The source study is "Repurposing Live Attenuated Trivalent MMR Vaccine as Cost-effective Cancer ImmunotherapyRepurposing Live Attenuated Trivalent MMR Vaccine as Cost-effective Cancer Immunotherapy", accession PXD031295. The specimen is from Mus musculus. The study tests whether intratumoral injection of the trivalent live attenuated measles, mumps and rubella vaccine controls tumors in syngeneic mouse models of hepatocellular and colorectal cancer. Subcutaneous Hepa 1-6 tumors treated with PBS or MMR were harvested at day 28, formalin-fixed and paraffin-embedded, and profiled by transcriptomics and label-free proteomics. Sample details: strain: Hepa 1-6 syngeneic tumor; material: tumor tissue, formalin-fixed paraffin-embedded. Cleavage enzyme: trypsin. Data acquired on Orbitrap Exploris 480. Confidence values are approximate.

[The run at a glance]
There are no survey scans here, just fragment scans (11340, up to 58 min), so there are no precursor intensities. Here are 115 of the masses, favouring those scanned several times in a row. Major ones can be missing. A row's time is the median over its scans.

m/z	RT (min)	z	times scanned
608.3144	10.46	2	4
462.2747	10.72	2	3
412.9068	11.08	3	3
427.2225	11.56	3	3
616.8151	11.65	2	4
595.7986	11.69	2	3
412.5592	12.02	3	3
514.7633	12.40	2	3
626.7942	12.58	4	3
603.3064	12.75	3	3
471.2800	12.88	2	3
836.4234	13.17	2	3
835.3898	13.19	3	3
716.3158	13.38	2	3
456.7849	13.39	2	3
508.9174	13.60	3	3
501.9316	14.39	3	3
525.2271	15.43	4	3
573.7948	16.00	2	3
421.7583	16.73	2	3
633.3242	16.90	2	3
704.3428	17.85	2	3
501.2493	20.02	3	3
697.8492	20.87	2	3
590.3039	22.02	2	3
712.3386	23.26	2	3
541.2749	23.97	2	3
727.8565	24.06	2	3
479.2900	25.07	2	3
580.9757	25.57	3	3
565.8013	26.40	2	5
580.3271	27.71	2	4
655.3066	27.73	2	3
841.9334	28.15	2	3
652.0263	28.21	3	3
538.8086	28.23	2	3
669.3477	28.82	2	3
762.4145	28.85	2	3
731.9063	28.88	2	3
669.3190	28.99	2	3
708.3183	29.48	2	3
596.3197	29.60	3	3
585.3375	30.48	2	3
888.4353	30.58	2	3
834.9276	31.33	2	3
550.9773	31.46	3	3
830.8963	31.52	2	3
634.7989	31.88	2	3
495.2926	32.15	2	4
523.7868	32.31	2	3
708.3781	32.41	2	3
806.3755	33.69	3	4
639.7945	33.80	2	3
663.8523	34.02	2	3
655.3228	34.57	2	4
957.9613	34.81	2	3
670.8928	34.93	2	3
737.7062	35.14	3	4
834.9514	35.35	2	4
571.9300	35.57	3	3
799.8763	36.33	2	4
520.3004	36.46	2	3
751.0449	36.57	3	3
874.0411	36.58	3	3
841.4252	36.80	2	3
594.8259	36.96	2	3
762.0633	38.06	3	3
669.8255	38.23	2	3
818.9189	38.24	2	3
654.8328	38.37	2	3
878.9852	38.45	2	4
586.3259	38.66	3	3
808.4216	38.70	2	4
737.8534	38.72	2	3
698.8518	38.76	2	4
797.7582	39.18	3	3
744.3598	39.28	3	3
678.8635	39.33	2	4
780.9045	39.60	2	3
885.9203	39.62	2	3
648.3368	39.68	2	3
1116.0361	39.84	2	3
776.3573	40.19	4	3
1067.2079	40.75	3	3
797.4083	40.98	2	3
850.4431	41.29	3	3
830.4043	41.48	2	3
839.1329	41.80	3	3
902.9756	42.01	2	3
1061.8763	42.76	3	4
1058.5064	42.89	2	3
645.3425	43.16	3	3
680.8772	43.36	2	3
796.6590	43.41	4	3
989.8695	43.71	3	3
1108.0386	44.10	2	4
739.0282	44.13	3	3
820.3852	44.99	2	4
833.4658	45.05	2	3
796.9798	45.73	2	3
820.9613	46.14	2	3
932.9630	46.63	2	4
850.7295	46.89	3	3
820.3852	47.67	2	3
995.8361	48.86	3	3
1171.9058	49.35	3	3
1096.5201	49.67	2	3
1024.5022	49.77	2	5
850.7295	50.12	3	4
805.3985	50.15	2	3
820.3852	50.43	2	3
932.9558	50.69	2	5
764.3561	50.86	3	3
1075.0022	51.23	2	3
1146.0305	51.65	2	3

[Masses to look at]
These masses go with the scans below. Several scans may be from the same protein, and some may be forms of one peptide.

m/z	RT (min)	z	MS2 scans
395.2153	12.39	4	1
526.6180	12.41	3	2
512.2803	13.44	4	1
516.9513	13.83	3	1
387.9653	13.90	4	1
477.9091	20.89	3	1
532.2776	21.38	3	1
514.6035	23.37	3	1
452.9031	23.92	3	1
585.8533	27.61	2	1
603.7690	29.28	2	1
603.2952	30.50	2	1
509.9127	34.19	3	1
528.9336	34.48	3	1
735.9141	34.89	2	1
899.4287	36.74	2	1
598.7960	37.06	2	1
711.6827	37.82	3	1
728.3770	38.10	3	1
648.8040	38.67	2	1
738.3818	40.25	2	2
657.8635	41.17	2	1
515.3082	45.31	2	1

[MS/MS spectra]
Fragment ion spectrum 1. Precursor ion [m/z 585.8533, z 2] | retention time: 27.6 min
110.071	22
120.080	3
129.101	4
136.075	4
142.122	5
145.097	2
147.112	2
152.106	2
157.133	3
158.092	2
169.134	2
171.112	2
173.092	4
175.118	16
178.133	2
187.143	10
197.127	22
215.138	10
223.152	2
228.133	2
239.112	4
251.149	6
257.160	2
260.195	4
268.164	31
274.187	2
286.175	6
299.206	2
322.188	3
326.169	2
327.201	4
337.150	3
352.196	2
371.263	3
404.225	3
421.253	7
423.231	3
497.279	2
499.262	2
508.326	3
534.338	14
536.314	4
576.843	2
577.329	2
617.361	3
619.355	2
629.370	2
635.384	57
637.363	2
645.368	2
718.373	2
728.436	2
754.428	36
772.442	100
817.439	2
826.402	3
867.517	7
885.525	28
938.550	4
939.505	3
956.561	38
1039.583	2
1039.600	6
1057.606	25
Ranked matches:
1. LTALHTLFVR (99%)
Ions assigned: y6 = 772.442 | y5 = 635.384 | y8 = 956.561 | y6-18 = 754.428 | b3-18 = 268.164 | y7 = 885.525 | y9 = 1057.606 | H immonium = 110.071 | b2-18 = 197.127 | y1 = 175.118 | y4 = 534.338 | b2 = 215.138 | a2 = 187.143 | y7-18 = 867.517 | y3 = 421.253 | b3 = 286.175 | int. LH = 251.149 | y9-18 = 1039.600 | y8-18 = 938.550 | int. TA = 173.092 | int. HT = 239.112 | b5 = 536.314 | F immonium = 120.080 | int. TALH = 423.231 | y3-17 = 404.225 | int. ALH = 322.188 | y1-17 = 158.092 | parent-18(2+) = 576.843 | y2-17 = 257.160 | y2 = 274.187 | int. LHT = 352.196 | b6-18 = 619.355 | int. TA-28 = 145.097 | b6 = 637.363 | int. HTLF = 499.262

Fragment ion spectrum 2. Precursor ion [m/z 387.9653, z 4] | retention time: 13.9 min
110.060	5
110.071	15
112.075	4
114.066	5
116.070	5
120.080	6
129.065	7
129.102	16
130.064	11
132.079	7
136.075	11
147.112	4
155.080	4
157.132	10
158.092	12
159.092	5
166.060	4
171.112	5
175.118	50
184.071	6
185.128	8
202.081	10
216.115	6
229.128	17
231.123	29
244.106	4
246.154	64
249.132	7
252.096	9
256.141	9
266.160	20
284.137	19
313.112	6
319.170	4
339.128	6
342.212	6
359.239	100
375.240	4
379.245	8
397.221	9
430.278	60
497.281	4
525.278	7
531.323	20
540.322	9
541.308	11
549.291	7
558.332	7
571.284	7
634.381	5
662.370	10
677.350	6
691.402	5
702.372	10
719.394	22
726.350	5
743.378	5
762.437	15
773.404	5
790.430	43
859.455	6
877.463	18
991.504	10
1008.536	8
Ranked matches:
1. KHPWLGASNQALAR (99%)
Ions assigned: y3 = 359.239 | y2 = 246.154 | y4 = 430.278 | y1 = 175.118 | b7 = 790.430 | b6 = 719.394 | b2 = 266.160 | int. PW = 284.137 | b8 = 877.463 | y2-17 = 229.128 | a7 = 762.437 | H immonium = 110.071 | y1-17 = 158.092 | y5-17 = 541.308 | b5 = 662.370 | b6-17 = 702.372 | int. SN = 202.081 | b9 = 991.504 | int. AL-28 = 157.132 | int. PW-28 = 256.141 | int. PWL = 397.221 | int. AL = 185.128 | int. PWLGA = 525.278 | b2-17 = 249.132 | y5 = 558.332 | b4 = 549.291 | int. GA = 129.065 | b8-18 = 859.455 | y3-17 = 342.212 | int. SN-18 = 184.071 | W immonium = 159.092 | a5 = 634.381 | b7-17 = 773.404 | int. LG = 171.112 | a6 = 691.402

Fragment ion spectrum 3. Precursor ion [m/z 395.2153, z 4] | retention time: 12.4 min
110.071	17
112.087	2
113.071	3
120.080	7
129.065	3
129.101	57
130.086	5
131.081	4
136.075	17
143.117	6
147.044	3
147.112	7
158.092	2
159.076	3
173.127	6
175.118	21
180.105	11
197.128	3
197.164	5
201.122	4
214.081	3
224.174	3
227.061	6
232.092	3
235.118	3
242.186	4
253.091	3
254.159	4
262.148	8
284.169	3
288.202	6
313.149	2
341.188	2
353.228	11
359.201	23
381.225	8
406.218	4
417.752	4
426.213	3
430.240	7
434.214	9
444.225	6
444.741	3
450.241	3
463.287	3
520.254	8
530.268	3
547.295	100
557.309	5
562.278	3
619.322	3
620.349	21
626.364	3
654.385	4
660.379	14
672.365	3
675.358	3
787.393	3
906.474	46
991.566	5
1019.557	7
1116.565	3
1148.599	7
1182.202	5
Ranked matches:
1. RPVVTTHDLEAPSR (99%)
Ions assigned: b8 = 906.474 | y3 = 359.201 | y1 = 175.118 | H immonium = 110.071 | y3(2+) = 180.105 | b3 = 353.228 | y2 = 262.148 | b10 = 1148.599 | y4 = 430.240 | b9 = 1019.557 | a9 = 991.566 | b6 = 654.385 | b2 = 254.159 | y7 = 787.393 | y6 = 672.365 | y1-17 = 158.092 | y3-18 = 341.188 | R-17 immonium = 112.087

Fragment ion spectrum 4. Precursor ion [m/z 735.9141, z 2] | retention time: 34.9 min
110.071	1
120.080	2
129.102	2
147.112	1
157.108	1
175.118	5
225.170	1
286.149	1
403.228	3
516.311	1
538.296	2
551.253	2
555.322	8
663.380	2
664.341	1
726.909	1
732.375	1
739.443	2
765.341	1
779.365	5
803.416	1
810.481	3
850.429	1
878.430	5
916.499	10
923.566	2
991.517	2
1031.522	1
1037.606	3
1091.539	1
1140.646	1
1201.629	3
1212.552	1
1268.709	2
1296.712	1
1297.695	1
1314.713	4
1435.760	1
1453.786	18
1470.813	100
Ranked matches:
1. RIGLDLAALNMQR (99%)
Ions assigned: parent = 1470.813 | y8 = 916.499 | b5 = 555.322 | y1 = 175.118 | y12 = 1314.713 | y11 = 1201.629 | b10 = 1037.606 | b8 = 810.481 | b5-17 = 538.296 | b9 = 923.566 | b7 = 739.443 | a12 = 1268.709 | y9 = 1031.522 | b12 = 1296.712 | y2-17 = 286.149 | y7 = 803.416 | y1-18 = 157.108 | parent-18(2+) = 726.909 | y12-17 = 1297.695 | y6 = 732.375

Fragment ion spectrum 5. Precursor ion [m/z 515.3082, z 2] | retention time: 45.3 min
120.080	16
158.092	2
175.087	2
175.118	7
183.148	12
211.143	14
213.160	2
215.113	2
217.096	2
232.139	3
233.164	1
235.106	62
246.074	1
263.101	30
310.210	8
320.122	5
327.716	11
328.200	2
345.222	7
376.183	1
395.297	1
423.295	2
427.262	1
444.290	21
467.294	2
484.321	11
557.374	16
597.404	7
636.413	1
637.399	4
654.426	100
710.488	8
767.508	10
Ranked matches:
1. DFLPLVLGR (99%)
Ions assigned: y6 = 654.426 | a2 = 235.106 | b2 = 263.101 | y4 = 444.290 | F immonium = 120.080 | y5 = 557.374 | int. LP = 211.143 | int. LP-28 = 183.148 | y6(2+) = 327.716 | y7 = 767.508 | int. PLV = 310.210 | y3 = 345.222 | y1 = 175.118 | y6-17 = 637.399 | y2 = 232.139 | int. LPLV = 423.295 | y3-17 = 328.200 | y2-17 = 215.113 | y1-17 = 158.092 | int. LV = 213.160 | y4-17 = 427.262 | b3 = 376.183

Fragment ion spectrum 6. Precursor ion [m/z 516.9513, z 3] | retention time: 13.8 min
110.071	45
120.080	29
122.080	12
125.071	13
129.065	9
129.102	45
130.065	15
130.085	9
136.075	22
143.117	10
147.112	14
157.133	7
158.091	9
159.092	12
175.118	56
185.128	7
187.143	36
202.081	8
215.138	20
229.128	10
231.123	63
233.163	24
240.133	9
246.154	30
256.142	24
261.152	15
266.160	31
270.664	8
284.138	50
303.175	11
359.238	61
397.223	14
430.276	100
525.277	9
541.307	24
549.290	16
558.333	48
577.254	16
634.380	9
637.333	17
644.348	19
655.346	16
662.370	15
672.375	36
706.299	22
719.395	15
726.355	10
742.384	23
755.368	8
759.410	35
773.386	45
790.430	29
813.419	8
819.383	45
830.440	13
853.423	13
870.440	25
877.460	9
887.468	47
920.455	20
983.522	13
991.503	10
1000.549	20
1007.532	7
The same neutral mass as scan 2, in a different charge state and at about the same time. Recurring here: scan 2's b7, b8, b9, y1, y2, y3, y4 and y5.
Ranked matches:
1. KHPWLGASNQALAR (99%)
Ions assigned: y4 = 430.276 | y3 = 359.238 | y1 = 175.118 | int. PW = 284.138 | y5 = 558.333 | y9 = 887.468 | H immonium = 110.071 | y6 = 672.375 | y7 = 759.410 | b2 = 266.160 | y2 = 246.154 | b7 = 790.430 | y9-17 = 870.440 | y5-17 = 541.307 | int. PW-28 = 256.142 | y7-17 = 742.384 | y10 = 1000.549 | b4 = 549.290 | y6-17 = 655.346 | b6 = 719.395 | b5 = 662.370 | int. PWL = 397.223 | y8 = 830.440 | b2-17(2+) = 125.071 | y10-17 = 983.522 | W immonium = 159.092 | b9 = 991.503 | y2-17 = 229.128 | y1-17 = 158.091 | int. GA = 129.065 | b8 = 877.460 | a5 = 634.380 | int. PWLGA = 525.277 | int. SN = 202.081 | y8-17 = 813.419 | int. AL-28 = 157.133 | int. AL = 185.128

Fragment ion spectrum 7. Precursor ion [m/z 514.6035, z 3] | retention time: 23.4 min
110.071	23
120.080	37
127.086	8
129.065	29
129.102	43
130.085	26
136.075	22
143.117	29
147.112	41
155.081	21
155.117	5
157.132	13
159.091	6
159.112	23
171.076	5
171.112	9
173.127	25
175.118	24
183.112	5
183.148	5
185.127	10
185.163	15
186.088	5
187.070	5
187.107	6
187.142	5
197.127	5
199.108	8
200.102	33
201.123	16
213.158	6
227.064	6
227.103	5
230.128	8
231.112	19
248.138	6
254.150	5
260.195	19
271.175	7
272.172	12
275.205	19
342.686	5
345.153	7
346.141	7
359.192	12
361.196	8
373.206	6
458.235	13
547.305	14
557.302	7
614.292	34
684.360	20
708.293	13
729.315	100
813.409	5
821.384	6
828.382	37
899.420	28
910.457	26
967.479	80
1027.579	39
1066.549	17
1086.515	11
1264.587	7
Ranked matches:
1. QFSLVGPEHGTEIK (99%)
Ions assigned: y9 = 967.479 | y1-18 = 129.102 | y1 = 147.112 | F immonium = 120.080 | y1-17 = 130.085 | y8 = 910.457 | H immonium = 110.071 | y6 = 684.360 | y2 = 260.195 | y10 = 1066.549 | y5 = 547.305 | b4-18 = 458.235 | b12-18 = 1264.587 | b3-17 = 346.141 | b5-18 = 557.302 | b3-18 = 345.153 | a2 = 248.138 | int. VGP = 254.150 | y7 = 813.409 | y6(2+) = 342.686

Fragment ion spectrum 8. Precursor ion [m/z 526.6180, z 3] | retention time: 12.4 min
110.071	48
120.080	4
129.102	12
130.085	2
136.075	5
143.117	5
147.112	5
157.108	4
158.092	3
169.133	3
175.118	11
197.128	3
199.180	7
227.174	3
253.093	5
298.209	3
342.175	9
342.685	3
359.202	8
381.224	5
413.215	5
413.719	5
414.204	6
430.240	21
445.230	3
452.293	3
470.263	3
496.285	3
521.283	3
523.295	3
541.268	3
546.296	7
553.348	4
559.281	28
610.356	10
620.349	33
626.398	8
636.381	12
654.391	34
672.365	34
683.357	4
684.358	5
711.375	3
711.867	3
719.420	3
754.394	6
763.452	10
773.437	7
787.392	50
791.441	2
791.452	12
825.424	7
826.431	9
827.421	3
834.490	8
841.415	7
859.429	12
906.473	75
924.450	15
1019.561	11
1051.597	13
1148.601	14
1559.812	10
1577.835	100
The same neutral mass as scan 3, at another charge and at about the same time. Recurring here: scan 3's b8, b9, b10, y1, y3, y4, y6 and y7.
Ranked matches:
1. RPVVTTHDLEAPSR (99%)
Ions assigned: parent = 1577.835 | b8 = 906.473 | y7 = 787.392 | H immonium = 110.071 | y6 = 672.365 | b6 = 654.391 | y5 = 559.281 | y4 = 430.240 | y8 = 924.450 | b10 = 1148.601 | b6-18 = 636.381 | b7 = 791.452 | b9 = 1019.561 | y1 = 175.118 | a7 = 763.452 | y3-17 = 342.175 | a6 = 626.398 | y3 = 359.202 | b7-18 = 773.437 | y4-17 = 413.215 | int. HD = 253.093 | b5 = 553.348 | y1-18 = 157.108 | y5-18 = 541.268 | b8-17(2+) = 445.230 | int. PV-28 = 169.133 | y13(2+) = 711.375 | b4 = 452.293 | y1-17 = 158.092 | int. PV = 197.128

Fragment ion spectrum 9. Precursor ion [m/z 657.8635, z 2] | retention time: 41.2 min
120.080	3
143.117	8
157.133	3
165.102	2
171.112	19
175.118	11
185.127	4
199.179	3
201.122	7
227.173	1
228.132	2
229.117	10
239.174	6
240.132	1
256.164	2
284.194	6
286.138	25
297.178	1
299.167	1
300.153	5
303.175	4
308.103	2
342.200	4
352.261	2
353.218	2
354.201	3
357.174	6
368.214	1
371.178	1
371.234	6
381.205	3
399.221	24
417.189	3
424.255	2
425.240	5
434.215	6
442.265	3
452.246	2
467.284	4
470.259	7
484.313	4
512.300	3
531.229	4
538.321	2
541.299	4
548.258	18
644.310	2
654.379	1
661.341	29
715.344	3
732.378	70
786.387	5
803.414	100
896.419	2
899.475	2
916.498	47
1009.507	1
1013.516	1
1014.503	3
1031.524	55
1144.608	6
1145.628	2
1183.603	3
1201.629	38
Against scan 4, the neutral mass is about 156.10 Da lighter. Recurring here: scan 4's y1, y6, y7, y8, y9 and y11. Shifted by that mass: scan 4's b5 to 399.221 (b4 here), b8 to 654.379 (b7 here).
Ranked matches:
1. IGLDLAALNMQR (99%)
Ions assigned: y7 = 803.414 | y6 = 732.378 | y9 = 1031.524 | y8 = 916.498 | y11 = 1201.629 | y5 = 661.341 | int. GLD = 286.138 | b4 = 399.221 | b2 = 171.112 | y4 = 548.258 | y1 = 175.118 | int. LD = 229.117 | a2 = 143.117 | int. LD-28 = 201.122 | y3 = 434.215 | y10 = 1144.608 | b3 = 284.194 | int. DLA = 300.153 | y7-17 = 786.387 | y4-17 = 531.229 | int. LA = 185.127 | int. LDL = 342.200 | a5 = 484.313 | y2 = 303.175 | y3-17 = 417.189 | int. LA-28 = 157.133 | y9-17 = 1014.503 | b5 = 512.300 | int. LAA = 256.164 | int. LN = 228.132 | y5-17 = 644.310 | y8-17 = 899.475 | b7 = 654.379 | int. ALN = 299.167 | y9-18 = 1013.516

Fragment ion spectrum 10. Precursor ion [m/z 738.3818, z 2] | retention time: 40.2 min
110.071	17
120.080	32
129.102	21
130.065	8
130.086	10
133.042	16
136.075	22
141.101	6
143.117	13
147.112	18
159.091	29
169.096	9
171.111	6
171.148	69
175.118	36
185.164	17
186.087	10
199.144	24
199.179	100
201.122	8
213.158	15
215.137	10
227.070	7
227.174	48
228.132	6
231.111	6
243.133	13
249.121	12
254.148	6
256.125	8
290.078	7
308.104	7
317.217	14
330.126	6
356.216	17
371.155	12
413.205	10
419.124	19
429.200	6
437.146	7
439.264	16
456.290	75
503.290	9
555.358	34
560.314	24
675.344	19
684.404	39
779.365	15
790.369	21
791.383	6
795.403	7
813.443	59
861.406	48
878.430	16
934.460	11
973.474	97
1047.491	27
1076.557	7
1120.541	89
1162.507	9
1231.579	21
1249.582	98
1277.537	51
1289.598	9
Ranked matches:
1. LIEFC(cam)EEVPALR (99%)
Ions assigned: a2 = 199.179 | y10 = 1249.582 | y8 = 973.474 | y9 = 1120.541 | y4 = 456.290 | y7 = 813.443 | b2 = 227.174 | y6 = 684.404 | y1 = 175.118 | y5 = 555.358 | F immonium = 120.080 | y10-18 = 1231.579 | int. C(cam)EE = 419.124 | b3 = 356.216 | y4-17 = 439.264 | C(cam) immonium = 133.042 | int. IE = 243.133 | int. IE-28 = 215.137 | int. PA = 169.096 | int. EFC(cam) = 437.146 | int. FC(cam) = 308.104 | int. C(cam)E = 290.078 | int. PA-28 = 141.101

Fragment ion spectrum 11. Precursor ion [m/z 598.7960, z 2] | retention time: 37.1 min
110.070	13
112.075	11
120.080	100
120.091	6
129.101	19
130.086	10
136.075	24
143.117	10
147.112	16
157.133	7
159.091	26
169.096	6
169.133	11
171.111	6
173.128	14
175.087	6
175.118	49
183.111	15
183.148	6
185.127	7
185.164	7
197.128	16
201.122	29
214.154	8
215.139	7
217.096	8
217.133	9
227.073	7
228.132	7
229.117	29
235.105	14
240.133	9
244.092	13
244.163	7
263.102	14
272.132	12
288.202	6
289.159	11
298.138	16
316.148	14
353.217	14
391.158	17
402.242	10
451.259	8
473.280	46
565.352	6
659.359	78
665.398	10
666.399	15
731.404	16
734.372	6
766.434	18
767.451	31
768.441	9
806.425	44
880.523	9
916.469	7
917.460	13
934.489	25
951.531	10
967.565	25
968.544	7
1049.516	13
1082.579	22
Ranked matches:
1. FDQFWAINR (99%)
Ions assigned: F immonium = 120.080 | y5 = 659.359 | y1 = 175.118 | y4 = 473.280 | y6 = 806.425 | W immonium = 159.091 | y7 = 934.489 | b3 = 391.158 | b2 = 263.102 | a2 = 235.105 | int. DQ = 244.092 | y7-17 = 917.460 | y8 = 1049.516 | y2-17 = 272.132 | y2 = 289.159 | y3 = 402.242 | int. AI-28 = 157.133 | int. AI = 185.127 | int. IN = 228.132

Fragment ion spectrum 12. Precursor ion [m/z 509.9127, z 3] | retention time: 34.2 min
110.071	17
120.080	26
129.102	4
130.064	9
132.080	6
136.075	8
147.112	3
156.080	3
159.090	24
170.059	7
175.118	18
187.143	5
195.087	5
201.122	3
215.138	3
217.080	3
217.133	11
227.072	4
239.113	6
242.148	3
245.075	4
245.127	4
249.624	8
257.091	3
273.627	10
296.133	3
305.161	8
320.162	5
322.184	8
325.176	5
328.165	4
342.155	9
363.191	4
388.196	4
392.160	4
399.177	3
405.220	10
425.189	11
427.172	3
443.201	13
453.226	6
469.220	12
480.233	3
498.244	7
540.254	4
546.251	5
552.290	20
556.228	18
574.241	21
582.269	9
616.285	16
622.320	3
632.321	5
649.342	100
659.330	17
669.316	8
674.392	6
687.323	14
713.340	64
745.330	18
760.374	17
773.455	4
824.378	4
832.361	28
Ranked matches:
1. FGHTMLQPFM(ox)FR (99%)
Ions assigned: y5-64 = 649.342 | y5 = 713.340 | F immonium = 120.080 | b5 = 574.241 | y4-64 = 552.290 | y1 = 175.118 | b5-18 = 556.228 | a6 = 659.330 | H immonium = 110.071 | y4 = 616.285 | b6 = 687.323 | b4 = 443.201 | y3 = 469.220 | b4-18 = 425.189 | y3-64 = 405.220 | b3 = 342.155 | y2 = 322.184 | y2-17 = 305.161 | b6-18 = 669.316 | int. PFM(ox) = 392.160 | y6-17 = 824.378 | int. GHT = 296.133 | int. GHTM = 427.172

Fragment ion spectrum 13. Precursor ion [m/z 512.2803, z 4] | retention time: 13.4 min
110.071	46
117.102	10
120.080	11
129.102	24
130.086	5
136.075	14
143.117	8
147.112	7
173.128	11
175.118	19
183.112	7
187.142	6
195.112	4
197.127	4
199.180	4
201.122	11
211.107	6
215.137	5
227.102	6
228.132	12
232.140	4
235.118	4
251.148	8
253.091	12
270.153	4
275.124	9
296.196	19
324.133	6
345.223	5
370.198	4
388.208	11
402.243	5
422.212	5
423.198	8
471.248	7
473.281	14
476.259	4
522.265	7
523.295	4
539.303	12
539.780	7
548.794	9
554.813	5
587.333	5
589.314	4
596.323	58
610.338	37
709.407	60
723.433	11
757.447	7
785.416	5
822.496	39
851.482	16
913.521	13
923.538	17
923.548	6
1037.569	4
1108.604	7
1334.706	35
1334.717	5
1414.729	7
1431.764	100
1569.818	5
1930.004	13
Ranked matches:
1. VQIHHPPEASVQIHQVAR (99%)
Ions assigned: y13 = 1431.764 | H immonium = 110.071 | y5 = 610.338 | y1 = 175.118 | y7 = 851.482 | y4 = 473.281 | y17-17 = 1930.004 | b2 = 228.132 | int. IHH = 388.208 | y13-17 = 1414.729 | y10 = 1108.604 | b10-18(2+) = 539.780 | b2-17 = 211.107 | y3 = 345.223 | y12 = 1334.717 | y10(2+) = 554.813 | b11-18(2+) = 589.314 | y9 = 1037.569

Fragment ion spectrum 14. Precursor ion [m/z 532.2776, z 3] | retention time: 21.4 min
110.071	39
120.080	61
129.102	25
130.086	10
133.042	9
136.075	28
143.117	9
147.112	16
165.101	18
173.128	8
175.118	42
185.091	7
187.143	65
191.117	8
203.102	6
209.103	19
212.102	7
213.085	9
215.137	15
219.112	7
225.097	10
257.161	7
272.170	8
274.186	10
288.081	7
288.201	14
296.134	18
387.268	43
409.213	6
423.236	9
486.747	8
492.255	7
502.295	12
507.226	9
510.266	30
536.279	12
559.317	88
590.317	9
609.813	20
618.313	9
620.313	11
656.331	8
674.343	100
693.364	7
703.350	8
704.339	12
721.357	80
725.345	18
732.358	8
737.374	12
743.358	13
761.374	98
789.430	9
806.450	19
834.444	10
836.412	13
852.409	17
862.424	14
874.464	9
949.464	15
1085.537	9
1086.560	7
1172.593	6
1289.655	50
Ranked matches:
1. TLAHSPNLSDGDLVR (99%)
Ions assigned: y6 = 674.343 | y7 = 761.374 | y5 = 559.317 | b7 = 721.357 | a2 = 187.143 | y3 = 387.268 | y1 = 175.118 | H immonium = 110.071 | b5 = 510.266 | int. AH = 209.103 | a8 = 806.450 | int. AHS = 296.134 | b2 = 215.137 | y7-18 = 743.358 | y4 = 502.295 | b7-17 = 704.339 | b8 = 834.444 | int. HS = 225.097 | y2 = 274.186 | y10 = 1085.537 | b4 = 423.236 | y8 = 874.464 | b7-18 = 703.350 | y6-18 = 656.331 | int. PN = 212.102 | b5-18 = 492.255 | int. SP = 185.091 | y2-17 = 257.161 | int. DGD = 288.081 | a7 = 693.364 | b8-17(2+) = 409.213 | y11 = 1172.593

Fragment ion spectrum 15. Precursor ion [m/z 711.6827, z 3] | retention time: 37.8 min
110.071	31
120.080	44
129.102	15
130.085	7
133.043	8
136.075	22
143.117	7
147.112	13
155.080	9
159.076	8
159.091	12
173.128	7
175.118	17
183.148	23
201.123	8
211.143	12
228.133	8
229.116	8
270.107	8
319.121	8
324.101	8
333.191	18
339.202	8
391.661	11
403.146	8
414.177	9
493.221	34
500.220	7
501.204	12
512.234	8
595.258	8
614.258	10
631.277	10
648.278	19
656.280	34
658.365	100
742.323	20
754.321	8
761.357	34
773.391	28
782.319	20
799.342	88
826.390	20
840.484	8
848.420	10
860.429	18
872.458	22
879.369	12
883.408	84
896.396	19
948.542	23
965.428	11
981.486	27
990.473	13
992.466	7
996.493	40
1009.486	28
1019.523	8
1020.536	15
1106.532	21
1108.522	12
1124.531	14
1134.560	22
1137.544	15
Ranked matches:
1. FGSHANQGPLQLGGIYC(cam)WK (99%)
Ions assigned: b8 = 799.342 | y7 = 883.408 | F immonium = 120.080 | y8 = 996.493 | y4 = 656.280 | y3 = 493.221 | H immonium = 110.071 | b10 = 1009.486 | a10 = 981.486 | int. PL-28 = 183.148 | Y immonium = 136.075 | y6 = 826.390 | b8-17 = 782.319 | b7 = 742.323 | b9 = 896.396 | y2 = 333.191 | b11 = 1137.544 | y1-18 = 129.102 | y1 = 147.112 | b9-17 = 879.369 | int. PL = 211.143 | W immonium = 159.091 | b8-17(2+) = 391.661 | b6 = 614.258 | int. GP = 155.080 | int. LGG = 228.133 | int. PLQ = 339.202 | C(cam) immonium = 133.043 | int. YC(cam) = 324.101 | b10-17 = 992.466 | b5 = 500.220 | y1-17 = 130.085

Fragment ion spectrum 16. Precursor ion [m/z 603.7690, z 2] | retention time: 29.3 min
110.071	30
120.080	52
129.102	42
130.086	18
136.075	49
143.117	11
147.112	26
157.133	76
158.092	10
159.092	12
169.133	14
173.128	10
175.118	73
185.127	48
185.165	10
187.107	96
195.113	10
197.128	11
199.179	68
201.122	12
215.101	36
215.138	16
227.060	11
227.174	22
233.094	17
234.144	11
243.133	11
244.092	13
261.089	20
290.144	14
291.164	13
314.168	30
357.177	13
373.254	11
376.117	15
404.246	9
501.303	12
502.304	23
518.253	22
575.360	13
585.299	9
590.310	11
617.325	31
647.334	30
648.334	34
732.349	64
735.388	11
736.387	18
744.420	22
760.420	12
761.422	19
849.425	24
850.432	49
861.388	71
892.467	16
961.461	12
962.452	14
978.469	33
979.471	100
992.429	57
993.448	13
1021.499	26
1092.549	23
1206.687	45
Ranked matches:
1. DVMEDVVEDR (99%)
Ions assigned: a2 = 187.107 | y1 = 175.118 | y7 = 861.388 | y6 = 732.349 | y8 = 992.429 | b2 = 215.101 | y5 = 617.325 | y4 = 518.253 | int. MED = 376.117 | y2 = 290.144 | y1-17 = 158.092
Probably co-isolated: AIEMLGGELGSK (2+, m/z 602.82): y1 = 147.112 | b2 = 185.127 | y2 = 234.144 | y3 = 291.164 | b3 = 314.168 | y4 = 404.246 | y6 = 590.310 | y7 = 647.334 | y8 = 760.420

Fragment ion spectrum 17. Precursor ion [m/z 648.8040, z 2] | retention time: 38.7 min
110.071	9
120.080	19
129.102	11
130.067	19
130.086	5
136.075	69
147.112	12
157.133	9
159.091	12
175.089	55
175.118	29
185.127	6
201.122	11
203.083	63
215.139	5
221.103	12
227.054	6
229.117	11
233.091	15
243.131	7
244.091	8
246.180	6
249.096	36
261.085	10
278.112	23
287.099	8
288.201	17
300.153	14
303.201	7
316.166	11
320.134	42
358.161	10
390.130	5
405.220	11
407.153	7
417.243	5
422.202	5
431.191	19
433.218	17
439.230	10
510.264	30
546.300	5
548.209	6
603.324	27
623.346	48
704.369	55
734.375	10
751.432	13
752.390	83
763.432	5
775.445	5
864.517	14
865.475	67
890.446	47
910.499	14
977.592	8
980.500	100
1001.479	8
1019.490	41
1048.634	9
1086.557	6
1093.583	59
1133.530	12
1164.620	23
Ranked matches:
1. YNEWTWELR (99%)
Ions assigned: Y immonium = 136.075 | y5 = 704.369 | y6 = 890.446 | y7 = 1019.490 | y1 = 175.118 | y4 = 603.324 | b2 = 278.112 | y2 = 288.201 | W immonium = 159.091 | y8 = 1133.530 | b2-17 = 261.085 | y7-18 = 1001.479 | b3 = 407.153 | y3 = 417.243 | b3-17 = 390.130
Probably co-isolated: MALDIEIATYR (2+, m/z 648.34): b2 = 203.083 | b3 = 316.166 | b4 = 431.191 | y3 = 439.230 | y4 = 510.264 | y5 = 623.346 | y6 = 752.390 | y7 = 865.475 | y8 = 980.500 | y9 = 1093.583 | y10 = 1164.620

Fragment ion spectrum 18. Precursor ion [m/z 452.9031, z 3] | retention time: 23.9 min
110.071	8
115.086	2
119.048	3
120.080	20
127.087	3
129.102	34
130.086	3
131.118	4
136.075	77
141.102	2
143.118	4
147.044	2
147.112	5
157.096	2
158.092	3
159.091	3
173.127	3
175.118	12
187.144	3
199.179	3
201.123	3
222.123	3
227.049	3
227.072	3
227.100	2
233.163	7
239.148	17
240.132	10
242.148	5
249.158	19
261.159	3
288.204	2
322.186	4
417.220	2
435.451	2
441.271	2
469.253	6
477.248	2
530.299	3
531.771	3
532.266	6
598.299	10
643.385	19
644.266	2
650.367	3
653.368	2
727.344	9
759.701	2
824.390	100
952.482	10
Ranked matches:
1. YIQKPEEFFR (99%)
Ions assigned: y6 = 824.390 | Y immonium = 136.075 | F immonium = 120.080 | a2 = 249.158 | y1 = 175.118 | y7 = 952.482 | y4 = 598.299 | y5 = 727.344 | y3 = 469.253 | y8-17(2+) = 532.266 | int. IQ = 242.148 | y2 = 322.186 | y8-18(2+) = 531.771 | y1-17 = 158.092 | int. PE = 227.100

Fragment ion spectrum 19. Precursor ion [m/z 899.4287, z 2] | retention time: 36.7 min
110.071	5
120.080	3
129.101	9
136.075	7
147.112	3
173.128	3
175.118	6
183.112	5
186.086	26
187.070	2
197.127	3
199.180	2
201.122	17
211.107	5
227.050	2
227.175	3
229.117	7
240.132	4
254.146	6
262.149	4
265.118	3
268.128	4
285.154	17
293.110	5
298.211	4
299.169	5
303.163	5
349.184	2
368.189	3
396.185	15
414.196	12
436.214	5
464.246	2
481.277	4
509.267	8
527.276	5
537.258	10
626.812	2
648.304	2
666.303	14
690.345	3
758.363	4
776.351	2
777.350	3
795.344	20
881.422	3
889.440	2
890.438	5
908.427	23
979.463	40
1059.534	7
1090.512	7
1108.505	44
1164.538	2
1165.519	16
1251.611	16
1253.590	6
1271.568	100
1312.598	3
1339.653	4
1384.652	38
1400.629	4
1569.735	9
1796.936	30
Ranked matches:
1. EVGQIYEALEETSSSR (99%)
Ions assigned: y11 = 1271.568 | y10 = 1108.505 | y9 = 979.463 | y12 = 1384.652 | int. GQ = 186.086 | y8 = 908.427 | y7 = 795.344 | int. VGQ = 285.154 | a2 = 201.122 | b4-18 = 396.185 | y6 = 666.303 | b4 = 414.196 | y5 = 537.258 | y14 = 1569.735 | b5-18 = 509.267 | b2 = 229.117 | Y immonium = 136.075 | y1 = 175.118 | int. GQI = 299.169 | y4 = 436.214 | int. YE = 293.110 | b2-18 = 211.107 | b5 = 527.276 | y2 = 262.149 | b3-18 = 268.128 | b6 = 690.345 | int. YE-28 = 265.118 | y3 = 349.184

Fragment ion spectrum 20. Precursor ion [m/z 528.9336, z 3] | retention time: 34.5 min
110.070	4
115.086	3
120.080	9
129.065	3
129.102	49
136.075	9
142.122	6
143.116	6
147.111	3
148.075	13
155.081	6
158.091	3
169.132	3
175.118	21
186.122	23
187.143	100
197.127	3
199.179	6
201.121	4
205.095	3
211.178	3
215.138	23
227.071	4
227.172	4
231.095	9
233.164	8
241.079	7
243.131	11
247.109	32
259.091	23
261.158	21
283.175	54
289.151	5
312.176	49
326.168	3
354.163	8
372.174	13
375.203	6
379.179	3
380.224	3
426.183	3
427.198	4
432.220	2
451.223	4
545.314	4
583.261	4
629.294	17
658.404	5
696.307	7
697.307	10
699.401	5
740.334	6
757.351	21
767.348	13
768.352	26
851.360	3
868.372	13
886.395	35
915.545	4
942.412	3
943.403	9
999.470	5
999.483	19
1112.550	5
Ranked matches:
1. TIEELLEQTTDHR (99%)
Ions assigned: a2 = 187.143 | y2 = 312.176 | y7 = 886.395 | b2 = 215.138 | int. EE = 259.091 | y6 = 757.351 | y1 = 175.118 | y8 = 999.483 | y5 = 629.294 | int. IEE = 372.174 | y7-18 = 868.372 | int. IE = 243.131 | int. EE-28 = 231.095 | int. IEE-18 = 354.163 | int. EE-18 = 241.079 | y6-17 = 740.334 | int. LL-28 = 199.179 | y9 = 1112.550 | H immonium = 110.070 | y3 = 427.198 | int. LL = 227.172 | b2-18 = 197.127 | b3-18 = 326.168 | y1-17 = 158.091 | y6(2+) = 379.179

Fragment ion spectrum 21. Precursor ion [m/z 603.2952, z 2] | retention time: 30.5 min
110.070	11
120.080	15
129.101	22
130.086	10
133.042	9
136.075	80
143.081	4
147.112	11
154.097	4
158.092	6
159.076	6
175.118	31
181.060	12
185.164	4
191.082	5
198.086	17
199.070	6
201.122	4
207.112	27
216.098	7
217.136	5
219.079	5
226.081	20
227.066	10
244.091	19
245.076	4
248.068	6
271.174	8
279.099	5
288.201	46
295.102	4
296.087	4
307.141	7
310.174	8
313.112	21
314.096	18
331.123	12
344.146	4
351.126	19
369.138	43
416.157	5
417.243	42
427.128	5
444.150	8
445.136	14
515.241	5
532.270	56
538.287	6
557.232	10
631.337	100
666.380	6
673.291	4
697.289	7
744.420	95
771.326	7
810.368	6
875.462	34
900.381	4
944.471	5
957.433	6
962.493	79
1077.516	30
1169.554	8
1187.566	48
Ranked matches:
1. QDSMLVDELR (99%)
Ions assigned: y5 = 631.337 | y6 = 744.420 | y8 = 962.493 | y4 = 532.270 | y2 = 288.201 | y3 = 417.243 | y7 = 875.462 | y1 = 175.118 | y9 = 1077.516 | b3-18 = 313.112 | b2-18 = 226.081 | b2 = 244.091 | b3-17 = 314.096 | b4-17 = 445.136 | b3 = 331.123 | b2-17 = 227.066 | b5-18 = 557.232 | b4-18 = 444.150 | y2-17 = 271.174 | b7-18 = 771.326 | a2 = 216.098 | y1-17 = 158.092 | y4-17 = 515.241 | int. SM = 219.079 | int. SM-28 = 191.082 | int. DE = 245.076 | int. VDE = 344.146

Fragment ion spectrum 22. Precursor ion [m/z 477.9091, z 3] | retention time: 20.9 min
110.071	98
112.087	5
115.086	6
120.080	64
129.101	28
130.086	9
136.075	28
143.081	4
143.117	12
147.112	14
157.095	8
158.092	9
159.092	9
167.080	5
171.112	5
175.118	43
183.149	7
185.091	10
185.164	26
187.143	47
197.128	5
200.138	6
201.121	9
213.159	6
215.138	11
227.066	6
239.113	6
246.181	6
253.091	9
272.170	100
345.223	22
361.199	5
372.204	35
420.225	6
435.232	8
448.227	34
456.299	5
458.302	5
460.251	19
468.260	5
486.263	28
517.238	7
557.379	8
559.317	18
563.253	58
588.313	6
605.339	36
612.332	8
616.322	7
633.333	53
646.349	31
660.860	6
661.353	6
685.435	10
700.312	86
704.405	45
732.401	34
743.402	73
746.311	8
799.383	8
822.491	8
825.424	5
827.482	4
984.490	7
Ranked matches:
1. RLESFVHDSWR (99%)
Ions assigned: H immonium = 110.071 | y5 = 700.312 | F immonium = 120.080 | y4 = 563.253 | b5 = 633.333 | a6 = 704.405 | y1 = 175.118 | a5 = 605.339 | b6 = 732.401 | y3 = 448.227 | b4 = 486.263 | W immonium = 159.092 | int. HD = 253.091 | y1-17 = 158.092 | b7(2+) = 435.232 | y6 = 799.383 | y8(2+) = 517.238 | b8 = 984.490 | y2 = 361.199 | R-17 immonium = 112.087

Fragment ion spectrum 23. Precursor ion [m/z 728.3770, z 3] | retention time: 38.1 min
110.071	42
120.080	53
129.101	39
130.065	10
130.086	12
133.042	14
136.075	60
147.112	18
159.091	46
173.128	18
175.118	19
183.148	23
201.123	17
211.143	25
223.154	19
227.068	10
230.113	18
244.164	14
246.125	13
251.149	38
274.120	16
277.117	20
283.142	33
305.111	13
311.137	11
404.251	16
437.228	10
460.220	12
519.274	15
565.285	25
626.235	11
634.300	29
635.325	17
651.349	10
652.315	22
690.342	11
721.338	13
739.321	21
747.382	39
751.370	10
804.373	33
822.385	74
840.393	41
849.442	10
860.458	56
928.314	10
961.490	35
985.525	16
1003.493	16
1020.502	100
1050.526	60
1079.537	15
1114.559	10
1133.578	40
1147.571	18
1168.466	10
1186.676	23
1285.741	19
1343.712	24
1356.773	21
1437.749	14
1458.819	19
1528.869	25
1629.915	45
Ranked matches:
1. HLWQSSTPLIC(cam)LIDDKEK (99%)
Ions assigned: y8 = 1020.502 | b7-18 = 822.385 | b9 = 1050.526 | y7 = 860.458 | W immonium = 159.091 | H immonium = 110.071 | b7 = 840.393 | y9 = 1133.578 | y1-18 = 129.101 | y6 = 747.382 | b2 = 251.149 | b4(2+) = 283.142 | y5 = 634.300 | int. PL = 211.143 | b4 = 565.285 | y11 = 1343.712 | int. PL-28 = 183.148 | b5 = 652.315 | a2 = 223.154 | y1 = 147.112 | y3 = 404.251 | int. IC(cam) = 274.120 | y4 = 519.274 | C(cam) immonium = 133.042 | b6-18 = 721.338 | int. IC(cam)-28 = 246.125 | b8-18(2+) = 460.220 | y1-17 = 130.086 | b3 = 437.228 | y2-17(2+) = 130.065

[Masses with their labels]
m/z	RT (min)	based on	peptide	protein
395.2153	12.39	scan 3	RPVVTTHDLEAPSR	Map1s
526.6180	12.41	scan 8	RPVVTTHDLEAPSR	Map1s
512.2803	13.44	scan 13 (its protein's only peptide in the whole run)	VQIHHPPEASVQIHQVAR	Ltbp2 (rests on one peptide)
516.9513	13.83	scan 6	KHPWLGASNQALAR	Epx
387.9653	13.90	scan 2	KHPWLGASNQALAR	Epx
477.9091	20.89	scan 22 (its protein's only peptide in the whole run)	RLESFVHDSWR	Rpl7l1 (rests on one peptide)
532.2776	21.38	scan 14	TLAHSPNLSDGDLVR	Gvin1
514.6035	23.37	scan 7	QFSLVGPEHGTEIK	Gvin1
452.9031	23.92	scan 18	YIQKPEEFFR	Gvin1
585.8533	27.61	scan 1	LTALHTLFVR	Epx
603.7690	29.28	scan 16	DVMEDVVEDR	Stxbp2
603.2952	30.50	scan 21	QDSMLVDELR	Epx
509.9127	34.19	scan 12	FGHTMLQPFM(ox)FR	Epx
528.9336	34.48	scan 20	TIEELLEQTTDHR	Gvin1
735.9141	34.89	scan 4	RIGLDLAALNMQR	Epx
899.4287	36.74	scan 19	EVGQIYEALEETSSSR	Gvin1
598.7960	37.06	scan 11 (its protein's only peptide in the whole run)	FDQFWAINR	Atg5 (rests on one peptide)
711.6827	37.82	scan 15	FGSHANQGPLQLGGIYC(cam)WK	Gvin1
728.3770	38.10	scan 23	HLWQSSTPLIC(cam)LIDDKEK	Gvin1
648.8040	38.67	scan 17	YNEWTWELR	Gvin1
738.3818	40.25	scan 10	LIEFC(cam)EEVPALR	Ifi211
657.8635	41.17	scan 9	IGLDLAALNMQR	Epx
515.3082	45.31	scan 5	DFLPLVLGR	Epx

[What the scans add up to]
- Scans 1, 2, 4, 5, 6, 9, 12 and 21: 7 peptides of Eosinophil peroxidase (Epx, P49290). These scans cover residues 157-170, 385-394, 434-442, 473-484, 533-542 and 551-563 of its 716 residues.
- Scans 7, 14, 15, 17, 18, 19, 20 and 23: 8 peptides of Interferon-induced very large GTPase 1 (Gvin1, Q80SU7). These scans cover residues 169-183, 216-229, 323-335, 352-370, 1170-1187, 1421-1436, 1757-1765 and 2152-2161 of its 2427 residues.